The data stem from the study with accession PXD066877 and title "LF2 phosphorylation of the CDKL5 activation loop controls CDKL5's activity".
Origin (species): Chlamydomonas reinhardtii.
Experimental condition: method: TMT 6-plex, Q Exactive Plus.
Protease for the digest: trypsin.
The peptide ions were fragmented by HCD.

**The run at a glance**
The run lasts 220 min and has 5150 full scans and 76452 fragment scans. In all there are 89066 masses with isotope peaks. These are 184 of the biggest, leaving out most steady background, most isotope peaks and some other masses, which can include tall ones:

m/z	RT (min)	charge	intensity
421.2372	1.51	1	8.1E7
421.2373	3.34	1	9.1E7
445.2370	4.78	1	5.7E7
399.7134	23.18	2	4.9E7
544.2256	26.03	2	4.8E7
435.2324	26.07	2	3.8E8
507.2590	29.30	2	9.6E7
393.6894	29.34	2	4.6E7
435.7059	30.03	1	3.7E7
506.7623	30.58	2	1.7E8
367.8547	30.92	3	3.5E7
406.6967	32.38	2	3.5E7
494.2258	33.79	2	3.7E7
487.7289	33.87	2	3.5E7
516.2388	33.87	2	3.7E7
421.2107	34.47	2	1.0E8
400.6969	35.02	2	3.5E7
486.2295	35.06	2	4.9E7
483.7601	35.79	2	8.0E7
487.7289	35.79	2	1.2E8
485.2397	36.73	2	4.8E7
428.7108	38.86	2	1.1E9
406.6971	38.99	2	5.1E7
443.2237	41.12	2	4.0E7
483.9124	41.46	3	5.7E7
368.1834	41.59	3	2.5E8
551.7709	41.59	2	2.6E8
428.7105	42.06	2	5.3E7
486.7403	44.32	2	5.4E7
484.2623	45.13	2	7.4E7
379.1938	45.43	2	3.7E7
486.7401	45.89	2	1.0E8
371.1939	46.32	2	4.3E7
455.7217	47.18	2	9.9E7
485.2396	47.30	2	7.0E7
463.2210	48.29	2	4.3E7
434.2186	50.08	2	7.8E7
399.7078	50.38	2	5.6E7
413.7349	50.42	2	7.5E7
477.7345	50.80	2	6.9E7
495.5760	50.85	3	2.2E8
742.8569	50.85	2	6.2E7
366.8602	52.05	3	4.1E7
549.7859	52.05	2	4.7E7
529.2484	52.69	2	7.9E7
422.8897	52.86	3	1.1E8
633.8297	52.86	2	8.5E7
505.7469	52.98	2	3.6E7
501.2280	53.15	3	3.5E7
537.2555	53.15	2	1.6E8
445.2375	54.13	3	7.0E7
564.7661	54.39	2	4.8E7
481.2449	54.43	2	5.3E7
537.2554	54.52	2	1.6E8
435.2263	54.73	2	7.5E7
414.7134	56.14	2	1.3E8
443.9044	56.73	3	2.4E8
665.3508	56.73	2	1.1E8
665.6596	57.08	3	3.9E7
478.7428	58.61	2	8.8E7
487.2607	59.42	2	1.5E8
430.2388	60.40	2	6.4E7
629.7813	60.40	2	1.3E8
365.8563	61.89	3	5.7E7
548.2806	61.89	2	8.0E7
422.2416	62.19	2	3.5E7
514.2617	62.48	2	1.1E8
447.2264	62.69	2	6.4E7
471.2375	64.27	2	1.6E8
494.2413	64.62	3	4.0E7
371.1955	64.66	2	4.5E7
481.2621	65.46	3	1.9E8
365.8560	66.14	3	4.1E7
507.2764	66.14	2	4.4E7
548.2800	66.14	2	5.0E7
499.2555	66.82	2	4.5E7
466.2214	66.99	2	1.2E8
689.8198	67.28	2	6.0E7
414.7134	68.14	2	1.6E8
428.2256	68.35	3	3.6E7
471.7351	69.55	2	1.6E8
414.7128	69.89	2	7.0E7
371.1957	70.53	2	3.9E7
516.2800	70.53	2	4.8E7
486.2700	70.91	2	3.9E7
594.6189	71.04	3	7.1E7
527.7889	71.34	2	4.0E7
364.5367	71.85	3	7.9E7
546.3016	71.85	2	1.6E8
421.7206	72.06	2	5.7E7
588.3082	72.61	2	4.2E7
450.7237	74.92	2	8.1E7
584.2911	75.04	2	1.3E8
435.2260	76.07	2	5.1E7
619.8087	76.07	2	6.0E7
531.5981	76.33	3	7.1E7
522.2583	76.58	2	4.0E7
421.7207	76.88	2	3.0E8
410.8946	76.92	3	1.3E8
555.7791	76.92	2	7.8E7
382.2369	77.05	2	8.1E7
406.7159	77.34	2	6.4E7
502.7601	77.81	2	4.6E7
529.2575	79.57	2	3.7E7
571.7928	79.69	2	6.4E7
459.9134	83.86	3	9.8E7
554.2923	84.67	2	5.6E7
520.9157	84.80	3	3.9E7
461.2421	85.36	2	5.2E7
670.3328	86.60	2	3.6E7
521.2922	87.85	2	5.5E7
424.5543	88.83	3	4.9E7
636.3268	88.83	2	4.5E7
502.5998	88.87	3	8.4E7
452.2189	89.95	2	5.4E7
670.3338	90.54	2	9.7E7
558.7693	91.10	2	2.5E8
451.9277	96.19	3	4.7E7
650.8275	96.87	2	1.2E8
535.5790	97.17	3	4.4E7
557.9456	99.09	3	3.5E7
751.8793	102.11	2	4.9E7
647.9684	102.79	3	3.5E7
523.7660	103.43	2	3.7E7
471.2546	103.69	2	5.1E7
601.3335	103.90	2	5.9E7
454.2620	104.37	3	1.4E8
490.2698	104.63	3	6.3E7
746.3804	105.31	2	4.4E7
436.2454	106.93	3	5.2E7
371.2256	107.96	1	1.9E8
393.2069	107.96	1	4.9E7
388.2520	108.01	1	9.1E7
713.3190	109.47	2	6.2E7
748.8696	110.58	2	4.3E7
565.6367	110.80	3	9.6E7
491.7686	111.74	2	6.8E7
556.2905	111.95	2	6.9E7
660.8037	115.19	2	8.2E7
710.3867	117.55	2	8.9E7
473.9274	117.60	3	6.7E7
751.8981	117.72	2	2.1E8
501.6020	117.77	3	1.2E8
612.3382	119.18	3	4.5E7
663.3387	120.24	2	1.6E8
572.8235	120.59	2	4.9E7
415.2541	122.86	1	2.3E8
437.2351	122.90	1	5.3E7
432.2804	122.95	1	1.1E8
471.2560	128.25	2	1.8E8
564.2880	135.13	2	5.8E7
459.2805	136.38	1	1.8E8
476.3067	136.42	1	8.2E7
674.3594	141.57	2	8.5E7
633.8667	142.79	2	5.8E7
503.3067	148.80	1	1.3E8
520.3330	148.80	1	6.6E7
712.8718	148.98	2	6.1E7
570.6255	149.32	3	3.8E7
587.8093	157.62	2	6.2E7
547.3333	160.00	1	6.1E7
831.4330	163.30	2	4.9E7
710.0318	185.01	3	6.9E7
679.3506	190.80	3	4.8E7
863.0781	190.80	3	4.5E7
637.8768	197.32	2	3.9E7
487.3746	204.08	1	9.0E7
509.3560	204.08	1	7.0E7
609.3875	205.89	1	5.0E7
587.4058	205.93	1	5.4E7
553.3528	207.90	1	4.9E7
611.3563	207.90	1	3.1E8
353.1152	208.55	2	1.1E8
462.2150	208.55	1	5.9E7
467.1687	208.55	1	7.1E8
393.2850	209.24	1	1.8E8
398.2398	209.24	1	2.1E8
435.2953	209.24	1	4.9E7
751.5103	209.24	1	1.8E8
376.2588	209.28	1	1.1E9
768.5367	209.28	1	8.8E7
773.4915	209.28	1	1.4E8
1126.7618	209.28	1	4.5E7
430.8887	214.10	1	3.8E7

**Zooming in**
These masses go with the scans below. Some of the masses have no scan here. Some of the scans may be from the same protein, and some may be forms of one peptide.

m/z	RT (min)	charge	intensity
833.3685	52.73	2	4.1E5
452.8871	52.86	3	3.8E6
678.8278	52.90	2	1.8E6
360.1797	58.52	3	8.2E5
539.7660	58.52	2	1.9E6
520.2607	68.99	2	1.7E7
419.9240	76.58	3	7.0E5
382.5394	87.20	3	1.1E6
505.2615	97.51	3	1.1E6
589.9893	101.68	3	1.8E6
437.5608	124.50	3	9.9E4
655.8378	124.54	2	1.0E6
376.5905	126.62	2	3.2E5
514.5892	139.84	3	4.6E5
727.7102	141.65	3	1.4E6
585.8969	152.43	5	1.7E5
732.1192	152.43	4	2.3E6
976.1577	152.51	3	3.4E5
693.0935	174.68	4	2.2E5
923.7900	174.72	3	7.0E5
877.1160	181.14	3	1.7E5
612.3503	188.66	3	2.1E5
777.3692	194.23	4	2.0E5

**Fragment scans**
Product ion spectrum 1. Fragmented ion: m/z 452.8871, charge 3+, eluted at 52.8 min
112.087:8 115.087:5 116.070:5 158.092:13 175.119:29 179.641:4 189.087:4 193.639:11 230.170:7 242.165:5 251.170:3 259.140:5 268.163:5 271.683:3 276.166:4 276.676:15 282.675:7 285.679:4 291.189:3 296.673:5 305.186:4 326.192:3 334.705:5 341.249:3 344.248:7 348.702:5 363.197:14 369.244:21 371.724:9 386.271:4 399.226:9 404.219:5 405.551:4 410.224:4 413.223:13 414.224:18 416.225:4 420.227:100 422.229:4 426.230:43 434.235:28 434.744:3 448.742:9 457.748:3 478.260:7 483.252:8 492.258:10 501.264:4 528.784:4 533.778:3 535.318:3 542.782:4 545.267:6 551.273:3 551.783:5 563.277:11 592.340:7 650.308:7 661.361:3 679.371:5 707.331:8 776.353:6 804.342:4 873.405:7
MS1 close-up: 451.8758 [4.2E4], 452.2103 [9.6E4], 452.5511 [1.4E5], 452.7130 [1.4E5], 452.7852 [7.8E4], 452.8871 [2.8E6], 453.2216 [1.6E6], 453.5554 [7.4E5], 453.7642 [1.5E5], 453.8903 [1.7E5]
Fragment ions:
* 112.087 = immonium R-NH3
* 158.092 = y1-NH3
* 175.119 = y1
* 189.087 = int ST
* 193.639 = b1(2+)
* 230.170 = whole tag
* 242.165 = b2(2+)
* 259.140 = y2-NH3
* 276.166 = y2
* 276.676 = b3-H3PO4(2+)
* 305.186 = b4-H3PO4(2+)
* 348.702 = b5-H3PO4(2+)
* 363.197 = y3
* 386.271 = b1
* 413.223 = b6-H3PO4(2+)
* 416.225 = y4-H2O
* 420.227 = p-H3PO4(3+)
* 434.235 = y4
* 448.742 = b7-H3PO4(2+)
* 492.258 = b8-H3PO4(2+)
* 542.782 = b9-H3PO4(2+)
* 545.267 = y5-H2O
* 563.277 = y5
* 650.308 = y6
* 873.405 = y9-H3PO4
Shortlist:
#1 [TMT6plex]-RPS[Phospho]GSEASTR: confident
Source protein: Inositol polyphosphate-related phosphatase domain-containing protein (CHLRE_11g467546v5, A0A2K3D791)

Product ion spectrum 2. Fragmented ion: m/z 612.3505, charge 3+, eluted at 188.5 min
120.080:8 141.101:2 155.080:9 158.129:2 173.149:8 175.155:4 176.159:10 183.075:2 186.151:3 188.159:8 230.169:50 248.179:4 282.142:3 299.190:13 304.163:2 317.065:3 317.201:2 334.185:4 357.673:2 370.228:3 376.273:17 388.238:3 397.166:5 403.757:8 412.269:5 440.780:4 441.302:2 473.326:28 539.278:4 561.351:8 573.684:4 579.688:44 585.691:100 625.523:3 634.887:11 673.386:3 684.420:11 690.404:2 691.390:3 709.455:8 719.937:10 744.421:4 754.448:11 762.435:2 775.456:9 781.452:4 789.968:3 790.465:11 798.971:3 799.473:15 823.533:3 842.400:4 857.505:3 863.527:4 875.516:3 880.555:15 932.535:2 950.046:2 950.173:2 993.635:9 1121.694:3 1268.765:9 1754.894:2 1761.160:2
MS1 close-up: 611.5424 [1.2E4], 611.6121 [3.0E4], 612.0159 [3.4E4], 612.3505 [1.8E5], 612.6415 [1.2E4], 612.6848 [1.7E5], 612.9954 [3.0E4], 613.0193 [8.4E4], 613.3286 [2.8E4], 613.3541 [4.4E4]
Fragment ions:
* 120.080 = immonium F
* 155.080 = int GP
* 230.169 = whole tag
* 304.163 = int VFG
* 370.228 = b2-H3PO4
* 376.273 = y1
* 397.166 = b1
* 403.757 = y5-NH3(2+)
* 412.269 = y5(2+)
* 440.780 = y6(2+)
* 473.326 = y2
* 539.278 = a3
* 561.351 = y9(2+)
* 579.688 = p-H3PO4(3+)
* 634.887 = y10(2+)
* 673.386 = b5-H3PO4
* 684.420 = y11(2+)
* 709.455 = y4-NH3
* 719.937 = y12(2+)
* 744.421 = b6-H3PO4
* 823.533 = y5
* 842.400 = b6
* 857.505 = b7-H3PO4
* 863.527 = y6-NH3
* 880.555 = y6
* 993.635 = y7
* 1121.694 = y9
* 1268.765 = y10
Shortlist:
#1 [TMT6plex]-S[Phospho]AVFGAIGPPRPK[TMT6plex]: confident
Source protein: Cilia- and flagella-associated protein 43 (CHLRE_08g374700v5, A0A2K3DHL8)

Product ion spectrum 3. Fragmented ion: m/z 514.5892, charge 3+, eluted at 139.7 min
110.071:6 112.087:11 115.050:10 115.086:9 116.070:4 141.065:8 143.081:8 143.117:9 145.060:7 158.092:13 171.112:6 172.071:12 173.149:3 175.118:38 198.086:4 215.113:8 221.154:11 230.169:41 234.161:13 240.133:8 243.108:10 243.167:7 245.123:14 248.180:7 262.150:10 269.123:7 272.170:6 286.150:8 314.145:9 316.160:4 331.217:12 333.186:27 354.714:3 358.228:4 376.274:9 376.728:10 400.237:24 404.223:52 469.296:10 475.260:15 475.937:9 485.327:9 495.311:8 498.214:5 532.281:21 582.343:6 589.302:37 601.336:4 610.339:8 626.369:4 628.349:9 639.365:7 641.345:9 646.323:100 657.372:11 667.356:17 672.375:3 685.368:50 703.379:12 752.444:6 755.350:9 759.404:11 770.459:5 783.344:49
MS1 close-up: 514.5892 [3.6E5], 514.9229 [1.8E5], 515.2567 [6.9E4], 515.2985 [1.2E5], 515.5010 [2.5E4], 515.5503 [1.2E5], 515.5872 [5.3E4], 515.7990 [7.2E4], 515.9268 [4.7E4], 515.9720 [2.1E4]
Fragment ions: -
Shortlist: no peptide assigned

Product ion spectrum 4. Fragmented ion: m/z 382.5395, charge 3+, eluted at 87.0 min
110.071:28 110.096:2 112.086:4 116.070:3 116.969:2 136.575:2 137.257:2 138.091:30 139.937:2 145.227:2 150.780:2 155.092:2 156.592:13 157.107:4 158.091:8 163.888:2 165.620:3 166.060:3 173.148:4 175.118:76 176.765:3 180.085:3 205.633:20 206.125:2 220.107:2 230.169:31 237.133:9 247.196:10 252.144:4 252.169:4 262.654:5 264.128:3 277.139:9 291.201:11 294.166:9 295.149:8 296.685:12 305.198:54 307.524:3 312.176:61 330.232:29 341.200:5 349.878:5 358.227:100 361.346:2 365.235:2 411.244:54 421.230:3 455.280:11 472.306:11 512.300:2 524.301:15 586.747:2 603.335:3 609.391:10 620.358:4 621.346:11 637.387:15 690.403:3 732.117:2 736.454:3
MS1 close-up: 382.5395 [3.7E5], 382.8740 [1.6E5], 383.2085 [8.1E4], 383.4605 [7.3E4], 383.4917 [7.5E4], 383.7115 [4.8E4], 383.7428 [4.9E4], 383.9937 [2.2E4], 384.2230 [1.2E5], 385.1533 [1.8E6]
Fragment ions:
* 110.071 = immonium H
* 112.086 = immonium R-NH3
* 156.592 = y2(2+)
* 157.107 = y1-H2O
* 158.091 = y1-NH3
* 175.118 = y1
* 206.125 = y3(2+)
* 230.169 = whole tag
* 237.133 = int VH
* 294.166 = y2-H2O
* 295.149 = y2-NH3
* 312.176 = y2
* 330.232 = a1
* 349.878 = p-H3PO4(3+)
* 358.227 = b1
* 411.244 = y3
* 455.280 = b2
* 524.301 = b3-H3PO4
* 637.387 = b4-H3PO4
* 690.403 = y6-H3PO4
* 736.454 = b5-H3PO4
Shortlist:
#1 [TMT6plex]-QPS[Phospho]IVHR: fairly confident
Source protein: Cilia- and flagella-associated protein 43 (CHLRE_08g374700v5, A0A2K3DHL8)

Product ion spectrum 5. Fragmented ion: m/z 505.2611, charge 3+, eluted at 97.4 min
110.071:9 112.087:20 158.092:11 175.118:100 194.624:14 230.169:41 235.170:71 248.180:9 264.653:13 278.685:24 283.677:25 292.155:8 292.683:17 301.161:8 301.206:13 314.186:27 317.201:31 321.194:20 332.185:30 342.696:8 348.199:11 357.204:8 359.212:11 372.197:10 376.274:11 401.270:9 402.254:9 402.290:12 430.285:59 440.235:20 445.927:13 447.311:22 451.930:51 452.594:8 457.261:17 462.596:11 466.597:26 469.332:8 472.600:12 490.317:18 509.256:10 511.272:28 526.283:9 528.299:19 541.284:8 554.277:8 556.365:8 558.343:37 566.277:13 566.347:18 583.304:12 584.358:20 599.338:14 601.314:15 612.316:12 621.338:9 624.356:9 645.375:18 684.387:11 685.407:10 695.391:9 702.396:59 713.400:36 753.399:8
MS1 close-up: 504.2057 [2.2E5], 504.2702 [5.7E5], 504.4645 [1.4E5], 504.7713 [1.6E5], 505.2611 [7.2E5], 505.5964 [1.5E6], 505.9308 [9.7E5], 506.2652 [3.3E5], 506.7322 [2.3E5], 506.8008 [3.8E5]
Fragment ions:
* 112.087 = immonium R-NH3
* 158.092 = y1-NH3
* 175.118 = y1
* 194.624 = y3(2+)
* 230.169 = whole tag
* 301.161 = y6-H3PO4(2+)
* 317.201 = b1
* 402.290 = a2
* 430.285 = b2
* 457.261 = y4-H3PO4
* 472.600 = p-H3PO4(3+)
* 558.343 = b3
* 601.314 = y6-H3PO4
* 621.338 = b11-H3PO4(2+)
* 645.375 = b4
* 684.387 = b5-H2O
* 702.396 = b5
Shortlist:
#1 [TMT6plex]-SLQSGLGSS[Phospho]GRR: leaning
#2 [TMT6plex]-SLQSGLGS[Phospho]SGRR: doubtful
The doubt is over which residue is modified.
Source protein: Inositol polyphosphate-related phosphatase domain-containing protein (CHLRE_11g467546v5, A0A2K3D791)

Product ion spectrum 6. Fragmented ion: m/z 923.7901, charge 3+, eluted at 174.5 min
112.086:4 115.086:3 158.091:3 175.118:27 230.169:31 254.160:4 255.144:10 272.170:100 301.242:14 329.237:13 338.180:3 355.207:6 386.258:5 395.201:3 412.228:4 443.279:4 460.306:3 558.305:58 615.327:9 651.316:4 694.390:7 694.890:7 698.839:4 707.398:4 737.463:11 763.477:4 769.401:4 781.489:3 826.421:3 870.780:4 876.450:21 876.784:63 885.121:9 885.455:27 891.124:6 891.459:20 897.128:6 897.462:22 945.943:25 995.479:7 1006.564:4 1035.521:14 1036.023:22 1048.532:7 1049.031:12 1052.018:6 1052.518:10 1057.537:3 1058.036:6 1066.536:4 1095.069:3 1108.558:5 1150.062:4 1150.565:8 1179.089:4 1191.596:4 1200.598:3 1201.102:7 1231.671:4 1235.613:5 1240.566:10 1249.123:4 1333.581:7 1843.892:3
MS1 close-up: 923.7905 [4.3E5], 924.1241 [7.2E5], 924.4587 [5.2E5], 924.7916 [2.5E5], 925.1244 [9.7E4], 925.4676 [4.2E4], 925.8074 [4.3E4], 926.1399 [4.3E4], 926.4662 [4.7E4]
Fragment ions:
* 112.086 = immonium R-NH3
* 158.091 = y1-NH3
* 175.118 = y1
* 230.169 = whole tag
* 254.160 = y2-H2O
* 255.144 = y2-NH3
* 272.170 = y2
* 301.242 = a1
* 329.237 = b1
* 355.207 = y3-H3PO4
* 386.258 = b2
* 443.279 = b3
* 558.305 = b4
* 615.327 = b5
* 698.839 = b15(2+)
* 769.401 = b7
* 781.489 = y7-H3PO4
* 826.421 = b8
* 891.124 = p-H3PO4(3+)
* 945.943 = b21(2+)
* 995.479 = b22(2+)
* 1052.018 = b23(2+)
* 1052.518 = b23(2+) 13C
* 1057.537 = y24-H3PO4(2+)
* 1058.036 = y24-H3PO4(2+) 13C
* 1108.558 = b24(2+)
* 1150.565 = b25-NH3(2+)
* 1200.598 = b26-H3PO4(2+)
* 1201.102 = b26-H3PO4(2+) 13C
* 1240.566 = b14
* 1249.123 = b27-H3PO4(2+)
Shortlist:
#1 [TMT6plex]-VGGDGPGGGGGGADRGPAGPDVLLTT[Phospho]PR: confident
Source protein: Cilia- and flagella-associated protein 43 (CHLRE_08g374700v5, A0A2K3DHL8)

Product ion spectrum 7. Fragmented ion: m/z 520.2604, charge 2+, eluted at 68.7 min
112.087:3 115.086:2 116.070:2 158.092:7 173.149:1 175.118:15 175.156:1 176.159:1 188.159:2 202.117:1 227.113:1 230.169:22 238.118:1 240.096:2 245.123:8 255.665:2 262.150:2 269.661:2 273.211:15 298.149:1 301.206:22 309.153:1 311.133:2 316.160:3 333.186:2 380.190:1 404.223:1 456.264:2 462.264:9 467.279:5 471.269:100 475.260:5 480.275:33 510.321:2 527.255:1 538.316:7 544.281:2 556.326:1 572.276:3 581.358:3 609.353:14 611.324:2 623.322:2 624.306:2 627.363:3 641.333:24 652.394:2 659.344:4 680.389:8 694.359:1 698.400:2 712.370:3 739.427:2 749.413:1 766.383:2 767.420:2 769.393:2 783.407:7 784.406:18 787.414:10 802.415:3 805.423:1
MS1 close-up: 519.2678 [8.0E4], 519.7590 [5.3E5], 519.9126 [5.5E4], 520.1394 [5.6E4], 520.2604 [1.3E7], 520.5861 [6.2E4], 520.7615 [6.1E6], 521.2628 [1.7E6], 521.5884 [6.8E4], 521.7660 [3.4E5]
Fragment ions:
* 112.087 = immonium R-NH3
* 158.092 = y1-NH3
* 175.118 = y1
* 230.169 = whole tag
* 245.123 = y2-NH3
* 262.150 = y2
* 273.211 = a1
* 301.206 = b1
* 316.160 = y3-NH3
* 333.186 = y3
* 404.223 = y4
* 467.279 = b3-H3PO4
* 471.269 = p-H3PO4(2+)
* 475.260 = y5
* 538.316 = b4-H3PO4
* 544.281 = y6-H3PO4
* 609.353 = b5-H3PO4
* 641.333 = y7-H3PO4
* 680.389 = b6-H3PO4
* 767.420 = b7-H3PO4
Shortlist:
#1 [TMT6plex]-APS[Phospho]AAASR: confident
Source protein: Cilia- and flagella-associated protein 43 (CHLRE_08g374700v5, A0A2K3DHL8)

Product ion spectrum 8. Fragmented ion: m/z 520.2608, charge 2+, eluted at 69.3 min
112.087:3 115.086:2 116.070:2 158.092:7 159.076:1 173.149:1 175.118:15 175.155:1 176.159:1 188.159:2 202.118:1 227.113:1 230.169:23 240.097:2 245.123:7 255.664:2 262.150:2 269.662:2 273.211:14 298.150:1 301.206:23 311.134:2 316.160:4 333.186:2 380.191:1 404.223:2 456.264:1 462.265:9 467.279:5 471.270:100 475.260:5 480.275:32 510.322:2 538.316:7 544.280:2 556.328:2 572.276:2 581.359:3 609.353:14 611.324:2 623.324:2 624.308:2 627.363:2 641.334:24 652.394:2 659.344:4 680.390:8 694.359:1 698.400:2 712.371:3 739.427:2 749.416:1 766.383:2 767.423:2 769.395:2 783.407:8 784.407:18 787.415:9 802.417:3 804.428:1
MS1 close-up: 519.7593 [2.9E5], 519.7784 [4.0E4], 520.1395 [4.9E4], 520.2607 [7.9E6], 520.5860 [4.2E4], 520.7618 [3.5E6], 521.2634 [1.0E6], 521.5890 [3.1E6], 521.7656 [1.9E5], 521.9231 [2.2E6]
Same precursor as scan 7. The peaks in common include scan 7's b1, y1, y2, y3, y4 and y5.
Fragment ions:
* 112.087 = immonium R-NH3
* 158.092 = y1-NH3
* 159.076 = int AS
* 175.118 = y1
* 230.169 = whole tag
* 245.123 = y2-NH3
* 262.150 = y2
* 273.211 = a1
* 301.206 = b1
* 316.160 = y3-NH3
* 333.186 = y3
* 404.223 = y4
* 467.279 = b3-H3PO4
* 471.270 = p-H3PO4(2+)
* 475.260 = y5
* 538.316 = b4-H3PO4
* 544.280 = y6-H3PO4
* 609.353 = b5-H3PO4
* 641.334 = y7-H3PO4
* 680.390 = b6-H3PO4
* 767.423 = b7-H3PO4
Shortlist:
#1 [TMT6plex]-APS[Phospho]AAASR: confident
Source protein: Cilia- and flagella-associated protein 43 (CHLRE_08g374700v5, A0A2K3DHL8)

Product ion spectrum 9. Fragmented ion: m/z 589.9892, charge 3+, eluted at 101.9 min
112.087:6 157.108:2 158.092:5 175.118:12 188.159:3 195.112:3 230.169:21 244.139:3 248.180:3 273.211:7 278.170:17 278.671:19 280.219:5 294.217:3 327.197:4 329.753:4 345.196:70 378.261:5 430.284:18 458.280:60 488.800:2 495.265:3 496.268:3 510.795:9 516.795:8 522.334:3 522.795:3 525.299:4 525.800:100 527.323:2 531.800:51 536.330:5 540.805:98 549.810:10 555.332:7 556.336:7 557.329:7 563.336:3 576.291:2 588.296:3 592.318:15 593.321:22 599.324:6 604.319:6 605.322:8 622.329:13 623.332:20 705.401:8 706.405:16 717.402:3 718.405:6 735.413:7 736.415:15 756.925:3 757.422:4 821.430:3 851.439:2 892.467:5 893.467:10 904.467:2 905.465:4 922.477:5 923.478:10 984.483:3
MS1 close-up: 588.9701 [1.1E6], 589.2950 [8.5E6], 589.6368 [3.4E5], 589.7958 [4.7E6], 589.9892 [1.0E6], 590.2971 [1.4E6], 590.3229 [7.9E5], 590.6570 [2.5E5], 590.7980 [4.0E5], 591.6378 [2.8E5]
Fragment ions:
* 112.087 = immonium R-NH3
* 157.108 = y1-H2O
* 158.092 = y1-NH3
* 175.118 = y1
* 230.169 = whole tag
* 294.217 = b1(2+)
* 378.261 = b3-H2O(2+)
* 536.330 = b7-H3PO4(2+)
* 557.329 = p-H3PO4(3+)
* 599.324 = y7
* 984.483 = y12-H3PO4
Shortlist:
#1 [TMT6plex]-K[TMT6plex]VSASGT[Phospho]PAAGAGR: tentative
#2 [TMT6plex]-K[TMT6plex]VS[Phospho]ASGTPAAGAGR: doubtful
#3 [TMT6plex]-K[TMT6plex]VSAS[Phospho]GTPAAGAGR: doubtful
The doubt is over which residue is modified.
Source protein: Inositol polyphosphate-related phosphatase domain-containing protein (CHLRE_11g467546v5, A0A2K3D791)

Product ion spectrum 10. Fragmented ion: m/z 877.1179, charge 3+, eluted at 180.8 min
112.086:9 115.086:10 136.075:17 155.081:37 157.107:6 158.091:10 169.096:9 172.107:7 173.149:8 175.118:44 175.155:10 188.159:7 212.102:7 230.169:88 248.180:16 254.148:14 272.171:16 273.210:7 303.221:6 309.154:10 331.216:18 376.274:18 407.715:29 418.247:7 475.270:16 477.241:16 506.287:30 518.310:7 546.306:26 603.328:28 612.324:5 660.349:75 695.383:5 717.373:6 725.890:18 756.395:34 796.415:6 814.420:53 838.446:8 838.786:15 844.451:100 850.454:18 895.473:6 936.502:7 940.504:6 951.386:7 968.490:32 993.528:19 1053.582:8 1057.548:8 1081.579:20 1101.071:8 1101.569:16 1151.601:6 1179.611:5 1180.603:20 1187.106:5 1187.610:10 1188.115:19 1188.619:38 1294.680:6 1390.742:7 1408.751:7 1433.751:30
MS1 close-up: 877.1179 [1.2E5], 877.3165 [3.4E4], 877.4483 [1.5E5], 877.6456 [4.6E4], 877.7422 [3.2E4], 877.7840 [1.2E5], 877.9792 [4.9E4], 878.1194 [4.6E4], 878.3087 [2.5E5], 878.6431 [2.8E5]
Fragment ions:
* 112.086 = immonium R-NH3
* 155.081 = int GP
* 157.107 = y1-H2O
* 158.091 = y1-NH3
* 175.118 = y1
* 212.102 = int GGP
* 230.169 = whole tag
* 254.148 = int PGV
* 303.221 = a1
* 309.154 = int GPGP
* 331.216 = b1
* 418.247 = b2
* 475.270 = b3
* 477.241 = y5
* 506.287 = y10-H3PO4(2+)
* 518.310 = a4
* 546.306 = b4
* 603.328 = b5
* 660.349 = b6
* 725.890 = y15-H3PO4(2+)
* 756.395 = y8-H3PO4
* 796.415 = b8-H2O
* 814.420 = b8
* 844.451 = p-H3PO4(3+)
* 936.502 = y20-H3PO4(2+)
* 940.504 = a10
* 968.490 = b10
* 993.528 = y22-H3PO4(2+)
* 1053.582 = a11
* 1057.548 = y24-H3PO4(2+)
* 1081.579 = b11
* 1101.071 = y25-H3PO4(2+)
* 1101.569 = y25-H3PO4(2+) 13C
Shortlist:
#1 [TMT6plex]-TSGAGGPGPGLPGVGEVRPLS[Phospho]ASSGR: fairly confident
Source protein: Inositol polyphosphate-related phosphatase domain-containing protein (CHLRE_11g467546v5, A0A2K3D791)

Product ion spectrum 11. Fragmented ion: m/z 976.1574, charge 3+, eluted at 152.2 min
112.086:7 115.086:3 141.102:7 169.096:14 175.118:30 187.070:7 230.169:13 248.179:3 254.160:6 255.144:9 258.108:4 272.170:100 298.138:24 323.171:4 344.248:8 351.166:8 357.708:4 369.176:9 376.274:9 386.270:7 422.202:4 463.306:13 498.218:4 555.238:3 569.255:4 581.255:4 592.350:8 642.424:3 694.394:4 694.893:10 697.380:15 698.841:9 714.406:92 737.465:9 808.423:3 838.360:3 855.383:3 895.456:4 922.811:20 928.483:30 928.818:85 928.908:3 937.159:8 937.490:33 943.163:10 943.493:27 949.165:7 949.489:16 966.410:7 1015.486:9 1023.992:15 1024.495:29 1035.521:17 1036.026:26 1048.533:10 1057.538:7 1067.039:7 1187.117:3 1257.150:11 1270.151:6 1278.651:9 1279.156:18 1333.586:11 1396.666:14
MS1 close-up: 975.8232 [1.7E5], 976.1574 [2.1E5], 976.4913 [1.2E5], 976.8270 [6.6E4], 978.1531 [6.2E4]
Fragment ions:
* 112.086 = immonium R-NH3
* 175.118 = y1
* 230.169 = whole tag
* 254.160 = y2-H2O
* 255.144 = y2-NH3
* 272.170 = y2
* 323.171 = int PAGP
* 357.708 = b5(2+)
* 369.176 = int GPDV
* 386.270 = b1
* 697.380 = b5-NH3
* 698.841 = b15(2+)
* 714.406 = b5
* 943.163 = p-H3PO4(3+)
* 943.493 = p-H3PO4(3+) 13C
* 1015.486 = b22-NH3(2+)
* 1023.992 = b22(2+)
* 1024.495 = b22(2+) 13C
* 1057.538 = y24-H3PO4(2+)
* 1278.651 = b27-H3PO4(2+)
* 1279.156 = b27-H3PO4(2+) 13C
* 1396.666 = b15
Shortlist:
#1 [TMT6plex]-RVGGDGPGGGGGGADRGPAGPDVLLTT[Phospho]PR isolated at M+1: tentative
Source protein: Cilia- and flagella-associated protein 43 (CHLRE_08g374700v5, A0A2K3DHL8), if the peptide is right

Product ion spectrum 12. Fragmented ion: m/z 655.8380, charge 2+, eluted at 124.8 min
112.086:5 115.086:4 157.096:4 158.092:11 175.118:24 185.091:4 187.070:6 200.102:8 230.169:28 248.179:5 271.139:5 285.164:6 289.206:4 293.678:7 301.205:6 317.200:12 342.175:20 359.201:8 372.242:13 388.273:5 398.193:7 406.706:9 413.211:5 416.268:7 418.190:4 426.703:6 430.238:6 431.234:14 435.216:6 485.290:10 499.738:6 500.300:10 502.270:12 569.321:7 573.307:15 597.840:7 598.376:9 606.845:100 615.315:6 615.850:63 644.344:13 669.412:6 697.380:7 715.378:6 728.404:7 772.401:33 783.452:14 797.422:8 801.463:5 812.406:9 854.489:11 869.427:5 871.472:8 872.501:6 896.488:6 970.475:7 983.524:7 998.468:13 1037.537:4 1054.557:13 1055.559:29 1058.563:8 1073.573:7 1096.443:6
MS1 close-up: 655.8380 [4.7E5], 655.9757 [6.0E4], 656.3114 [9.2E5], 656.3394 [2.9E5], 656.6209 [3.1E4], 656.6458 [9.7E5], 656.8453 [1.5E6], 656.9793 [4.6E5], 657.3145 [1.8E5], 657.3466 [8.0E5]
Fragment ions:
* 112.086 = immonium R-NH3
* 158.092 = y1-NH3
* 175.118 = y1
* 230.169 = whole tag
* 289.206 = a1
* 317.200 = b1
* 342.175 = y3-NH3
* 359.201 = y3
* 388.273 = a2
* 413.211 = y4-NH3
* 416.268 = b2
* 430.238 = y4
* 485.290 = b3-H3PO4
* 598.376 = b4-H3PO4
* 606.845 = p-H3PO4(2+)
* 615.315 = y6
* 669.412 = b5-H3PO4
* 728.404 = y7
* 783.452 = b6-H3PO4
* 797.422 = y8-H3PO4
* 854.489 = b7-H3PO4
* 896.488 = y9-H3PO4
Shortlist:
#1 [TMT6plex]-SVS[Phospho]LANAPSR: confident
Source protein: Cilia- and flagella-associated protein 43 (CHLRE_08g374700v5, A0A2K3DHL8)

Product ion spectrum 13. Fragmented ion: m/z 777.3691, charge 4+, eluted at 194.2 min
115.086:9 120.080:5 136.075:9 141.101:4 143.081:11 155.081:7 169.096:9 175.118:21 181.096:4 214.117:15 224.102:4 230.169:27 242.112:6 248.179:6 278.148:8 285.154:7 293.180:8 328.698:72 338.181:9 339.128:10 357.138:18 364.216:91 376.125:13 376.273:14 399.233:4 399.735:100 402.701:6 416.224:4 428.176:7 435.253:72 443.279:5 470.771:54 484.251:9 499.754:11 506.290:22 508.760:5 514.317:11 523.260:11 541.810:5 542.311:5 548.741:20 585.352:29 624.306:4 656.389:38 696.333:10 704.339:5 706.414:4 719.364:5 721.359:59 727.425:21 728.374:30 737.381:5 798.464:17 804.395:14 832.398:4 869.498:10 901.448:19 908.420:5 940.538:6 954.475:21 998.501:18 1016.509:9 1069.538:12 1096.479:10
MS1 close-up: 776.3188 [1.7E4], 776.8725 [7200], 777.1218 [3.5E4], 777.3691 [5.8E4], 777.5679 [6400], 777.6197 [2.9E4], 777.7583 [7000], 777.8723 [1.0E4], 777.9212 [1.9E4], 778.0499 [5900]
Fragment ions:
* 136.075 = immonium Y
* 175.118 = y1
* 214.117 = int AAA
* 224.102 = int PGS-H2O
* 230.169 = whole tag
* 242.112 = int PGS
* 285.154 = int AAAA
* 338.181 = y2
* 357.138 = int PGSD
* 376.125 = int PPT[Phospho]
* 402.701 = y7-H3PO4(2+)
* 428.176 = int PGSDA
* 443.279 = b3
* 499.754 = y9-H3PO4(2+)
* 514.317 = b4
* 523.260 = y4
* 548.741 = y9(2+)
* 585.352 = b5
* 624.306 = y5
* 656.389 = b6
* 704.339 = y6-NH3
* 721.359 = y6
* 727.425 = b7
* 798.464 = b8
* 804.395 = y7-H3PO4
* 869.498 = b9
* 901.448 = y8-H3PO4
* 940.538 = b10
* 998.501 = y9-H3PO4
* 1069.538 = y10-H3PO4
* 1096.479 = y9
Shortlist:
#1 [TMT6plex]-AAAAAAAAAAAAAAADNGPGSDAPPT[Phospho]PTGQYR isolated at M+2: fairly confident
Source protein: Cilia- and flagella-associated protein 43 (CHLRE_08g374700v5, A0A2K3DHL8)

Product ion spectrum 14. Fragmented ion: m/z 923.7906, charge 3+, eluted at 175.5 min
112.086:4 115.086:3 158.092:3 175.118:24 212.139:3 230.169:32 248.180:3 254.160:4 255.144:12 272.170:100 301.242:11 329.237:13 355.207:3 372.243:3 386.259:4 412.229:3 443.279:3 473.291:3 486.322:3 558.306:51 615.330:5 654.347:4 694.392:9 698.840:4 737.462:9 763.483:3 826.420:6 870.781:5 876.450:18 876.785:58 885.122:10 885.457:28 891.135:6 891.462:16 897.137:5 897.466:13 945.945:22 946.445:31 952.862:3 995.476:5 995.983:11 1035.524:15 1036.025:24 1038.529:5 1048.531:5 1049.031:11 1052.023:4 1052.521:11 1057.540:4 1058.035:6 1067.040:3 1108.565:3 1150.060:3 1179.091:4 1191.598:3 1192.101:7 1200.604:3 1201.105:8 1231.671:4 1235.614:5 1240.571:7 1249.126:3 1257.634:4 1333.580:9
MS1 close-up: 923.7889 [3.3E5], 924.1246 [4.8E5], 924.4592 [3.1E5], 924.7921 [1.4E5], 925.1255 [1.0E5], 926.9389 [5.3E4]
Same precursor as scan 6. Recurring here: that scan's b14, b15(2+), b21(2+), b22(2+), b23(2+), b24(2+), y1 and y2.
Fragment ions:
* 112.086 = immonium R-NH3
* 158.092 = y1-NH3
* 175.118 = y1
* 230.169 = whole tag
* 254.160 = y2-H2O
* 255.144 = y2-NH3
* 272.170 = y2
* 301.242 = a1
* 329.237 = b1
* 355.207 = y3-H3PO4
* 386.259 = b2
* 443.279 = b3
* 558.306 = b4
* 615.330 = b5
* 698.840 = b15(2+)
* 826.420 = b8
* 945.945 = b21(2+)
* 946.445 = b21(2+) 13C
* 995.476 = b22(2+)
* 995.983 = b22(2+) 13C
* 1052.023 = b23(2+)
* 1057.540 = y24-H3PO4(2+)
* 1058.035 = y24-H3PO4(2+) 13C
* 1108.565 = b24(2+)
* 1200.604 = b26-H3PO4(2+)
* 1201.105 = b26-H3PO4(2+) 13C
* 1240.571 = b14
* 1249.126 = b27-H3PO4(2+)
Shortlist:
#1 [TMT6plex]-VGGDGPGGGGGGADRGPAGPDVLLTT[Phospho]PR: confident
Source protein: Cilia- and flagella-associated protein 43 (CHLRE_08g374700v5, A0A2K3DHL8)

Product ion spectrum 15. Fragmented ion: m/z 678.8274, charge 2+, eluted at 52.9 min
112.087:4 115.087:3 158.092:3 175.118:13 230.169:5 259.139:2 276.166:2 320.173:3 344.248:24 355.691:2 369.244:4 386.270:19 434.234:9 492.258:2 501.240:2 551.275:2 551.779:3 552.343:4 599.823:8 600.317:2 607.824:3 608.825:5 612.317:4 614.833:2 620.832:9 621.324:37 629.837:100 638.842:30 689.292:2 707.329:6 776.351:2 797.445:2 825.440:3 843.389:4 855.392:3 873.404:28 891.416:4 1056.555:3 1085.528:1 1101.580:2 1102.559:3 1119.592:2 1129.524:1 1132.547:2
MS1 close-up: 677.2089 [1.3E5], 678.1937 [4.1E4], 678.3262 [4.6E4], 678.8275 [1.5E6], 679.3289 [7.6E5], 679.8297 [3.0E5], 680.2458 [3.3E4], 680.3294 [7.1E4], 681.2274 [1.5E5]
Same neutral mass as scan 1, at another charge and at about the same time. The peaks in common include that scan's b1, y1, y2 and y4.
Fragment ions:
* 112.087 = immonium R-NH3
* 158.092 = y1-NH3
* 175.118 = y1
* 230.169 = whole tag
* 259.139 = y2-NH3
* 276.166 = y2
* 386.270 = b1
* 434.234 = y4
* 492.258 = b8-H3PO4(2+)
* 552.343 = b3-H3PO4
* 629.837 = p-H3PO4(2+)
* 707.329 = y7
* 825.440 = b6-H3PO4
* 873.404 = y9-H3PO4
Shortlist:
#1 [TMT6plex]-RPS[Phospho]GSEASTR: confident
Source protein: Inositol polyphosphate-related phosphatase domain-containing protein (CHLRE_11g467546v5, A0A2K3D791)

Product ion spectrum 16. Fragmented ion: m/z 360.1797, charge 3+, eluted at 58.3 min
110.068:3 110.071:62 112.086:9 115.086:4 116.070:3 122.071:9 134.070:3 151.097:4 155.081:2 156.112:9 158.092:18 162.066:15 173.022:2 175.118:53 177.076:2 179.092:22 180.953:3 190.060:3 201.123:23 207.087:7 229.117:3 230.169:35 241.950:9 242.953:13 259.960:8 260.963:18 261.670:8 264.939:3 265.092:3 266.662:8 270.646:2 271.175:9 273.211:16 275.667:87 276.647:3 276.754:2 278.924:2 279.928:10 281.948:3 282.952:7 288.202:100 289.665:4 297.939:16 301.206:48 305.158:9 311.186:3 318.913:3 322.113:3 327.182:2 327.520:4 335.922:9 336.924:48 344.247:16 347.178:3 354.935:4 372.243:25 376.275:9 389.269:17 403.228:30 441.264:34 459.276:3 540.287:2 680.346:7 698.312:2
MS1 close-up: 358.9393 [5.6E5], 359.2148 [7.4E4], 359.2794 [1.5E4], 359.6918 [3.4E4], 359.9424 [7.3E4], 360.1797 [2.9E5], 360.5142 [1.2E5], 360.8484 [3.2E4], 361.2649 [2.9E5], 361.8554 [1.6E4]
Fragment ions:
* 110.071 = immonium H
* 112.086 = immonium R-NH3
* 158.092 = y1-NH3
* 175.118 = y1
* 201.123 = int DL-CO
* 229.117 = int DL
* 230.169 = whole tag
* 270.646 = y4(2+)
* 271.175 = y2-NH3
* 273.211 = a1
* 288.202 = y2
* 289.665 = b4-H3PO4(2+)
* 301.206 = b1
* 305.158 = y5-H3PO4(2+)
* 327.520 = p-H3PO4(3+)
* 344.247 = a2
* 347.178 = b5-H3PO4(2+)
* 372.243 = b2
* 403.228 = y3
* 441.264 = b3-H3PO4
* 540.287 = y4
* 680.346 = y6-H3PO4
Shortlist:
#1 [TMT6plex]-AAS[Phospho]HDLR: confident
Source protein: Inositol polyphosphate-related phosphatase domain-containing protein (CHLRE_11g467546v5, A0A2K3D791)

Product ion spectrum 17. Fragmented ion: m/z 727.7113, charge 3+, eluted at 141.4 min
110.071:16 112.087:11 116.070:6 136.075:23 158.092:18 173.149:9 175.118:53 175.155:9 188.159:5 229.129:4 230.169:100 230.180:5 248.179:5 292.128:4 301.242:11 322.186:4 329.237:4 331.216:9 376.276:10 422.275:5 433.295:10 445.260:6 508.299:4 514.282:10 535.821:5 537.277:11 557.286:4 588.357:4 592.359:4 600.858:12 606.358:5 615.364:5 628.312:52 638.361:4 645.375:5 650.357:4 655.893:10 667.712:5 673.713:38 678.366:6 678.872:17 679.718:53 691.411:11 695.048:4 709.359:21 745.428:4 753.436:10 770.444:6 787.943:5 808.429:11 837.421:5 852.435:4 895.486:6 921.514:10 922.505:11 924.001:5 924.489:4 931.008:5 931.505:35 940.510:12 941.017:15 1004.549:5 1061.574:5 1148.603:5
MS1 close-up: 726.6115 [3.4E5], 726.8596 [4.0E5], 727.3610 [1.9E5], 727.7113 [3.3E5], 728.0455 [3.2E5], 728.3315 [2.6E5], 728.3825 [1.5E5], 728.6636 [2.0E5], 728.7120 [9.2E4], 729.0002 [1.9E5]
Fragment ions:
* 112.087 = immonium R-NH3
* 136.075 = immonium Y
* 158.092 = y1-NH3
* 175.118 = y1
* 229.129 = y2-NH3
* 230.169 = whole tag
* 292.128 = int GYA
* 331.216 = b1
* 445.260 = b2
* 508.299 = b6-H3PO4(2+)
* 514.282 = b3-H3PO4
* 537.277 = y5
* 557.286 = b6(2+)
* 638.361 = b8-H3PO4(2+)
* 695.048 = p-H3PO4(3+)
* 709.359 = y7
* 808.429 = y8
* 921.514 = y9
* 1004.549 = y10-CH4SO
* 1061.574 = y11-CH4SO
* 1148.603 = y12-CH4SO
Shortlist:
#1 [TMT6plex]-TNS[Phospho]K[TMT6plex]SGM[Oxidation]LVATGYAAR: leaning
#2 [TMT6plex]-TNSK[TMT6plex]S[Phospho]GM[Oxidation]LVATGYAAR: doubtful
The doubt is over which residue is modified.
Source protein: Cilia- and flagella-associated protein 43 (CHLRE_08g374700v5, A0A2K3DHL8)

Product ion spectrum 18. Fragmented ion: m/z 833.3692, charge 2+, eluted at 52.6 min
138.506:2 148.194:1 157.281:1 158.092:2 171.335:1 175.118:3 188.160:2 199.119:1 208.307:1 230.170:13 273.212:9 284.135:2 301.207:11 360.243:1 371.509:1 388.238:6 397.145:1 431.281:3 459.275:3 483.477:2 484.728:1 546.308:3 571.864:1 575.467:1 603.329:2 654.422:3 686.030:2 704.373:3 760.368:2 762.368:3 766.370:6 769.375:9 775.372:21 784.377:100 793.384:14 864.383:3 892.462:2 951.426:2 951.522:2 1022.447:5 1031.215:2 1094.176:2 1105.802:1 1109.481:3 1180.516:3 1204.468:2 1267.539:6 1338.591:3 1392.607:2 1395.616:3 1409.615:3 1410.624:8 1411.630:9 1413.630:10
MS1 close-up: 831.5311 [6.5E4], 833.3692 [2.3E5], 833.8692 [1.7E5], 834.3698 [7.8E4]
Fragment ions:
* 158.092 = y1-NH3
* 175.118 = y1
* 230.170 = whole tag
* 273.212 = a1
* 301.207 = b1
* 360.243 = a2
* 388.238 = b2
* 431.281 = a3
* 459.275 = b3
* 546.308 = b4
* 603.329 = b5
* 704.373 = b6
* 784.377 = p-H3PO4(2+)
* 864.383 = y10-H3PO4
* 892.462 = b8
* 1022.447 = y12-H3PO4
* 1109.481 = y13-H3PO4
* 1180.516 = y14-H3PO4
* 1267.539 = y15-H3PO4
Shortlist:
#1 [TMT6plex]-ASASGTSTSGS[Phospho]GSGSR: doubtful
#2 [TMT6plex]-ASASGTSTSGSGS[Phospho]GSR: doubtful
#3 [TMT6plex]-ASASGTSTS[Phospho]GSGSGSR: doubtful
#4 [TMT6plex]-ASASGTSTSGSGSGS[Phospho]R: doubtful
The doubt is over which residue is modified.
Source protein: Inositol polyphosphate-related phosphatase domain-containing protein (CHLRE_11g467546v5, A0A2K3D791)

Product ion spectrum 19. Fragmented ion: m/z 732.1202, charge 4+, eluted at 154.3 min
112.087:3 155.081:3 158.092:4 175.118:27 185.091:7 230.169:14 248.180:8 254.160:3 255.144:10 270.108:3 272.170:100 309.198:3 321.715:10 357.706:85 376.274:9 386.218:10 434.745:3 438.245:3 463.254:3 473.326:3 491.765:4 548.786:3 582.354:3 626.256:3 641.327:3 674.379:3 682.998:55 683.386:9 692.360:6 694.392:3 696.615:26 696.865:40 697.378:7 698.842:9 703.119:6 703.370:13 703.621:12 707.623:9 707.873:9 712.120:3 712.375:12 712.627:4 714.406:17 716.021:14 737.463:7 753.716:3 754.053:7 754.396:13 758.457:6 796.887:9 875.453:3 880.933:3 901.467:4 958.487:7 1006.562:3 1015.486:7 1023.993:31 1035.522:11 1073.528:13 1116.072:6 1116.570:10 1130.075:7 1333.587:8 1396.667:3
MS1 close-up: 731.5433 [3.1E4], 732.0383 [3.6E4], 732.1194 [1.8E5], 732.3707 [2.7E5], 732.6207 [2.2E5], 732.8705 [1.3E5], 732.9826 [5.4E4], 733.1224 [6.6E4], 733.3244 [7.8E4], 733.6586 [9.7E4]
Compared with scan 14, this peptide measures about 156.10 Da heavier. Recurring here: that scan's y1 and y2. Moved by the same mass, divided by the ion's charge: scan 14's b4 to 714.406 (b5 here), b14 to 1396.667 (b15 here), b21(2+) to 1023.993 (b22(2+) here), b22(2+) to 1073.528 (b23(2+) here), b23(2+) to 1130.075 (b24(2+) here).
Fragment ions:
* 112.087 = immonium R-NH3
* 155.081 = int GP
* 158.092 = y1-NH3
* 175.118 = y1
* 230.169 = whole tag
* 254.160 = y2-H2O
* 255.144 = y2-NH3
* 270.108 = int DGP
* 272.170 = y2
* 357.706 = b5(2+)
* 386.218 = b6(2+)
* 434.745 = b7(2+)
* 463.254 = b8(2+)
* 491.765 = b9(2+)
* 548.786 = b11(2+)
* 582.354 = b4-NH3
* 641.327 = b14(2+)
* 682.998 = b22(3+)
* 697.378 = b5-NH3
* 698.842 = b15(2+)
* 707.623 = p-H3PO4(4+)
* 707.873 = p-H3PO4(4+) 13C
* 714.406 = b5
* 716.021 = b23(3+)
* 753.716 = b24(3+)
* 754.053 = b24(3+) 13C
* 754.396 = b6-NH3
* 796.887 = b17-NH3(2+)
* 880.933 = b19-NH3(2+)
* 1015.486 = b22-NH3(2+)
* 1023.993 = b22(2+)
* 1073.528 = b23(2+)
* 1130.075 = b24(2+)
* 1396.667 = b15
Shortlist:
#1 [TMT6plex]-RVGGDGPGGGGGGADRGPAGPDVLLTT[Phospho]PR: fairly confident
#2 [TMT6plex]-RVGGDGPGGGGGGADRGPAGPDVLLT[Phospho]TPR: doubtful
The doubt is over which residue is modified.
Source protein: Cilia- and flagella-associated protein 43 (CHLRE_08g374700v5, A0A2K3DHL8)

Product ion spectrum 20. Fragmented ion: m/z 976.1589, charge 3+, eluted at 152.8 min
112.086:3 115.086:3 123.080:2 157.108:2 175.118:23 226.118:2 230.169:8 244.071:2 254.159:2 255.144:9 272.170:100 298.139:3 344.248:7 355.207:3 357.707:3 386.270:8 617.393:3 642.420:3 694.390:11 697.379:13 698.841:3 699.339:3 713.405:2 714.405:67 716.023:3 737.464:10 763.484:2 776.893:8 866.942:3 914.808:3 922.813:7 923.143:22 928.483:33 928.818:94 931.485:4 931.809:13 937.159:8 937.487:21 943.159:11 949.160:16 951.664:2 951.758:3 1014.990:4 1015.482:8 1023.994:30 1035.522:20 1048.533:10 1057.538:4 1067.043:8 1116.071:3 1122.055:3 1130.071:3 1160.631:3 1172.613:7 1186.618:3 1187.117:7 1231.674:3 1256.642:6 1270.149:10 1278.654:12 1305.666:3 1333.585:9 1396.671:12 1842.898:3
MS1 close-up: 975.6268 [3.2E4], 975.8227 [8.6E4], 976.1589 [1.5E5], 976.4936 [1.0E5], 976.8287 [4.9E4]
Fragment ions:
* 112.086 = immonium R-NH3
* 157.108 = y1-H2O
* 175.118 = y1
* 226.118 = int GPA
* 230.169 = whole tag
* 254.159 = y2-H2O
* 255.144 = y2-NH3
* 272.170 = y2
* 355.207 = y3-H3PO4
* 357.707 = b5(2+)
* 386.270 = b1
* 697.379 = b5-NH3
* 698.841 = b15(2+)
* 699.339 = b15(2+) 13C
* 714.405 = b5
* 776.893 = b16(2+)
* 943.159 = p-H3PO4(3+)
* 1014.990 = b22-H2O(2+)
* 1015.482 = b22-NH3(2+)
* 1023.994 = b22(2+)
* 1057.538 = y24-H3PO4(2+)
* 1130.071 = b24(2+)
* 1186.618 = b25(2+)
* 1187.117 = b25(2+) 13C
* 1278.654 = b27-H3PO4(2+)
* 1396.671 = b15
Shortlist:
#1 [TMT6plex]-RVGGDGPGGGGGGADRGPAGPDVLLTT[Phospho]PR isolated at M+1: fairly confident
Source protein: Cilia- and flagella-associated protein 43 (CHLRE_08g374700v5, A0A2K3DHL8)

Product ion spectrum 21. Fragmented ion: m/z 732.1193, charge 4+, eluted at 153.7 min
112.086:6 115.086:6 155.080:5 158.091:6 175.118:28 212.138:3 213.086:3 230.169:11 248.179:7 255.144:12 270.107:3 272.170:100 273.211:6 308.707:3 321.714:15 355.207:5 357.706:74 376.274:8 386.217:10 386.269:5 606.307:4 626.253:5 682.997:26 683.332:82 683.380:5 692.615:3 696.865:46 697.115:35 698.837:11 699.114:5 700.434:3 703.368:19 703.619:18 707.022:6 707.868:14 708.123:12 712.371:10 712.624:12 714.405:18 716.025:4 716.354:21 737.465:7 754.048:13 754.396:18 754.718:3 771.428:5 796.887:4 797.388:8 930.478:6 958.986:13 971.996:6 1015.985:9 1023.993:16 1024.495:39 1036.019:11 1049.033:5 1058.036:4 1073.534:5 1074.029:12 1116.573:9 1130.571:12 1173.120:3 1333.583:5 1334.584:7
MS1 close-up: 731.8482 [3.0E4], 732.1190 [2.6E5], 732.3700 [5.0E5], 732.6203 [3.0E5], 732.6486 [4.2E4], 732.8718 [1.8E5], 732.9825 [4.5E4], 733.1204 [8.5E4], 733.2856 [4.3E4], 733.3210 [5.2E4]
The same precursor as scan 19. Recurring here: that scan's b6(2+), b15(2+), b22(2+), b22(3+), b23(2+), b23(3+), y1 and y2.
Fragment ions:
* 112.086 = immonium R-NH3
* 155.080 = int GP
* 158.091 = y1-NH3
* 175.118 = y1
* 213.086 = int PD
* 230.169 = whole tag
* 255.144 = y2-NH3
* 270.107 = int DGP
* 272.170 = y2
* 355.207 = y3-H3PO4
* 357.706 = b5(2+)
* 386.217 = b6(2+)
* 386.269 = b1
* 682.997 = b22(3+)
* 698.837 = b15(2+)
* 714.405 = b5
* 716.025 = b23(3+)
* 754.396 = b6-NH3
* 771.428 = b6
* 796.887 = b17-NH3(2+)
* 797.388 = b17-NH3(2+) 13C
* 1023.993 = b22(2+)
* 1073.534 = b23(2+)
* 1074.029 = b23(2+) 13C
Shortlist:
#1 [TMT6plex]-RVGGDGPGGGGGGADRGPAGPDVLLTT[Phospho]PR: fairly confident
Source protein: Cilia- and flagella-associated protein 43 (CHLRE_08g374700v5, A0A2K3DHL8)

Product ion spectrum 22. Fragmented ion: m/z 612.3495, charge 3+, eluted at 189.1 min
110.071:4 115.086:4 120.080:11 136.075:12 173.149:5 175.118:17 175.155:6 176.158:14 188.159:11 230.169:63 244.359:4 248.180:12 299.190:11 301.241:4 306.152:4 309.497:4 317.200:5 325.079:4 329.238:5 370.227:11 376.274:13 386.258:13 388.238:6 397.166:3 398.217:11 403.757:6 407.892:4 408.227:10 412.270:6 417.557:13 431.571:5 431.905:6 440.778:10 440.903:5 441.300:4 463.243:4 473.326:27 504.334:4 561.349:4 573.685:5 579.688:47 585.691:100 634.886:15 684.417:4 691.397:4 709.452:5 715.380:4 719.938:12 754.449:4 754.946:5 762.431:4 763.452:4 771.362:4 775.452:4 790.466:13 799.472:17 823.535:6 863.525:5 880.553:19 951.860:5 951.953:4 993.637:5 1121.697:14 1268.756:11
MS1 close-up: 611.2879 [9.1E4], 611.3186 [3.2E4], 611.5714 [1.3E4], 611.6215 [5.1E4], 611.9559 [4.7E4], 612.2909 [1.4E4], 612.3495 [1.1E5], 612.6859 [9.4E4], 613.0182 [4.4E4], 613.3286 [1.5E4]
Same precursor as scan 2. Recurring here: scan 2's y6(2+), y7, y9, y9(2+), y10, y10(2+), y11(2+) and y12(2+).
Fragment ions:
* 120.080 = immonium F
* 230.169 = whole tag
* 370.227 = b2-H3PO4
* 376.274 = y1
* 397.166 = b1
* 403.757 = y5-NH3(2+)
* 412.270 = y5(2+)
* 440.778 = y6(2+)
* 473.326 = y2
* 561.349 = y9(2+)
* 579.688 = p-H3PO4(3+)
* 634.886 = y10(2+)
* 684.417 = y11(2+)
* 709.452 = y4-NH3
* 719.938 = y12(2+)
* 771.362 = b5
* 823.535 = y5
* 863.525 = y6-NH3
* 880.553 = y6
* 993.637 = y7
* 1121.697 = y9
* 1268.756 = y10
Shortlist:
#1 [TMT6plex]-S[Phospho]AVFGAIGPPRPK[TMT6plex]: confident
Source protein: Cilia- and flagella-associated protein 43 (CHLRE_08g374700v5, A0A2K3DHL8)

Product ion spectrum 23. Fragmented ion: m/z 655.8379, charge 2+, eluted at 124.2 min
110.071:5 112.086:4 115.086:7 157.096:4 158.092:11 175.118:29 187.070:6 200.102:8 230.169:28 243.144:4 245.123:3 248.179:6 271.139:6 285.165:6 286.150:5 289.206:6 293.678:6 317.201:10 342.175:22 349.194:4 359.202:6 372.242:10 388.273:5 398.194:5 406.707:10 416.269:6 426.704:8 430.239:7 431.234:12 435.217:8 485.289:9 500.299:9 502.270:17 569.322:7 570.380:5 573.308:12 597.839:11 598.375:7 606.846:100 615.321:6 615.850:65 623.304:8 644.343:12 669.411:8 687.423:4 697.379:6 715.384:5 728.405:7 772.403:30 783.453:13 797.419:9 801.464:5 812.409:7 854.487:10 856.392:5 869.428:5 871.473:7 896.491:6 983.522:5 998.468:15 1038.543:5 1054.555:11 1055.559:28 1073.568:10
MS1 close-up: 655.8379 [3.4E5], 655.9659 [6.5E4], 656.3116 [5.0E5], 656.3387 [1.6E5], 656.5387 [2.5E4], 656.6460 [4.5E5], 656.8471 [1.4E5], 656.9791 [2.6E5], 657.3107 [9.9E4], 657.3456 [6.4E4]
The same precursor as scan 12. The peaks in common include that scan's b1, b2, y1, y3, y4, y6 and y7.
Fragment ions:
* 112.086 = immonium R-NH3
* 158.092 = y1-NH3
* 175.118 = y1
* 230.169 = whole tag
* 245.123 = y2-NH3
* 289.206 = a1
* 317.201 = b1
* 342.175 = y3-NH3
* 359.202 = y3
* 388.273 = a2
* 416.269 = b2
* 430.239 = y4
* 485.289 = b3-H3PO4
* 598.375 = b4-H3PO4
* 606.846 = p-H3PO4(2+)
* 615.321 = y6
* 669.411 = b5-H3PO4
* 728.405 = y7
* 783.453 = b6-H3PO4
* 797.419 = y8-H3PO4
* 854.487 = b7-H3PO4
* 896.491 = y9-H3PO4
Shortlist:
#1 [TMT6plex]-SVS[Phospho]LANAPSR: confident
Source protein: Cilia- and flagella-associated protein 43 (CHLRE_08g374700v5, A0A2K3DHL8)

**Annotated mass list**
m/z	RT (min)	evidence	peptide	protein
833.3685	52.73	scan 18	[TMT6plex]-ASASGTSTSGS[Phospho]GSGSR (site uncertain)	Inositol polyphosphate-related phosphatase domain-containing protein (A0A2K3D791)
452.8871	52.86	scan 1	[TMT6plex]-RPS[Phospho]GSEASTR	Inositol polyphosphate-related phosphatase domain-containing protein (A0A2K3D791)
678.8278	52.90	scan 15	[TMT6plex]-RPS[Phospho]GSEASTR	Inositol polyphosphate-related phosphatase domain-containing protein (A0A2K3D791)
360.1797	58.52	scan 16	[TMT6plex]-AAS[Phospho]HDLR	Inositol polyphosphate-related phosphatase domain-containing protein (A0A2K3D791)
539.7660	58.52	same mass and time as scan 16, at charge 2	[TMT6plex]-AAS[Phospho]HDLR	Inositol polyphosphate-related phosphatase domain-containing protein (A0A2K3D791)
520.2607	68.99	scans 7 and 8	[TMT6plex]-APS[Phospho]AAASR	Cilia- and flagella-associated protein 43 (A0A2K3DHL8)
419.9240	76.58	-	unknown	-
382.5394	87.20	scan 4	[TMT6plex]-QPS[Phospho]IVHR	Cilia- and flagella-associated protein 43 (A0A2K3DHL8)
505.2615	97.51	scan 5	[TMT6plex]-SLQSGLGSS[Phospho]GRR (site uncertain)	Inositol polyphosphate-related phosphatase domain-containing protein (A0A2K3D791)
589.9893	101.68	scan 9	[TMT6plex]-K[TMT6plex]VSASGT[Phospho]PAAGAGR (site uncertain)	Inositol polyphosphate-related phosphatase domain-containing protein (A0A2K3D791)
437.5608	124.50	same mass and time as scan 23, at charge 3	[TMT6plex]-SVS[Phospho]LANAPSR	Cilia- and flagella-associated protein 43 (A0A2K3DHL8)
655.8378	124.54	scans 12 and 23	[TMT6plex]-SVS[Phospho]LANAPSR	Cilia- and flagella-associated protein 43 (A0A2K3DHL8)
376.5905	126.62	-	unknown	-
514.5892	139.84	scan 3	unknown	-
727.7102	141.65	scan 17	[TMT6plex]-TNS[Phospho]K[TMT6plex]SGM[Oxidation]LVATGYAAR (site uncertain)	Cilia- and flagella-associated protein 43 (A0A2K3DHL8)
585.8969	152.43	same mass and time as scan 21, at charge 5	[TMT6plex]-RVGGDGPGGGGGGADRGPAGPDVLLTT[Phospho]PR	Cilia- and flagella-associated protein 43 (A0A2K3DHL8)
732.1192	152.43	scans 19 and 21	[TMT6plex]-RVGGDGPGGGGGGADRGPAGPDVLLTT[Phospho]PR	Cilia- and flagella-associated protein 43 (A0A2K3DHL8)
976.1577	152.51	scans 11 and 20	[TMT6plex]-RVGGDGPGGGGGGADRGPAGPDVLLTT[Phospho]PR isolated at M+1	Cilia- and flagella-associated protein 43 (A0A2K3DHL8)
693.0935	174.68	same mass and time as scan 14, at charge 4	[TMT6plex]-VGGDGPGGGGGGADRGPAGPDVLLTT[Phospho]PR	Cilia- and flagella-associated protein 43 (A0A2K3DHL8)
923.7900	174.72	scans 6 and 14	[TMT6plex]-VGGDGPGGGGGGADRGPAGPDVLLTT[Phospho]PR	Cilia- and flagella-associated protein 43 (A0A2K3DHL8)
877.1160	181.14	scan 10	[TMT6plex]-TSGAGGPGPGLPGVGEVRPLS[Phospho]ASSGR	Inositol polyphosphate-related phosphatase domain-containing protein (A0A2K3D791)
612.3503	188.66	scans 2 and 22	[TMT6plex]-S[Phospho]AVFGAIGPPRPK[TMT6plex]	Cilia- and flagella-associated protein 43 (A0A2K3DHL8)
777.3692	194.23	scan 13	[TMT6plex]-AAAAAAAAAAAAAAADNGPGSDAPPT[Phospho]PTGQYR isolated at M+2	Cilia- and flagella-associated protein 43 (A0A2K3DHL8)

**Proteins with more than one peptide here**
- Scans 1, 5, 9, 10, 15, 16 and 18: 6 peptides of Inositol polyphosphate-related phosphatase domain-containing protein (CHLRE_11g467546v5, A0A2K3D791). These scans cover residues 106-115, 193-208, 214-227, 373-398, 577-583 and 809-820 of its 1607 residues.
- Scans 2, 4, 6, 7, 8, 12, 13, 14, 17, 19, 20, 21, 22 and 23: 8 peptides of Cilia- and flagella-associated protein 43 (CHLRE_08g374700v5, A0A2K3DHL8). These scans cover residues 523-538, 886-917, 1118-1130, 1390-1397, 1893-1909 and 1914-1942 of its 2630 residues. Scan 11 may belong here too.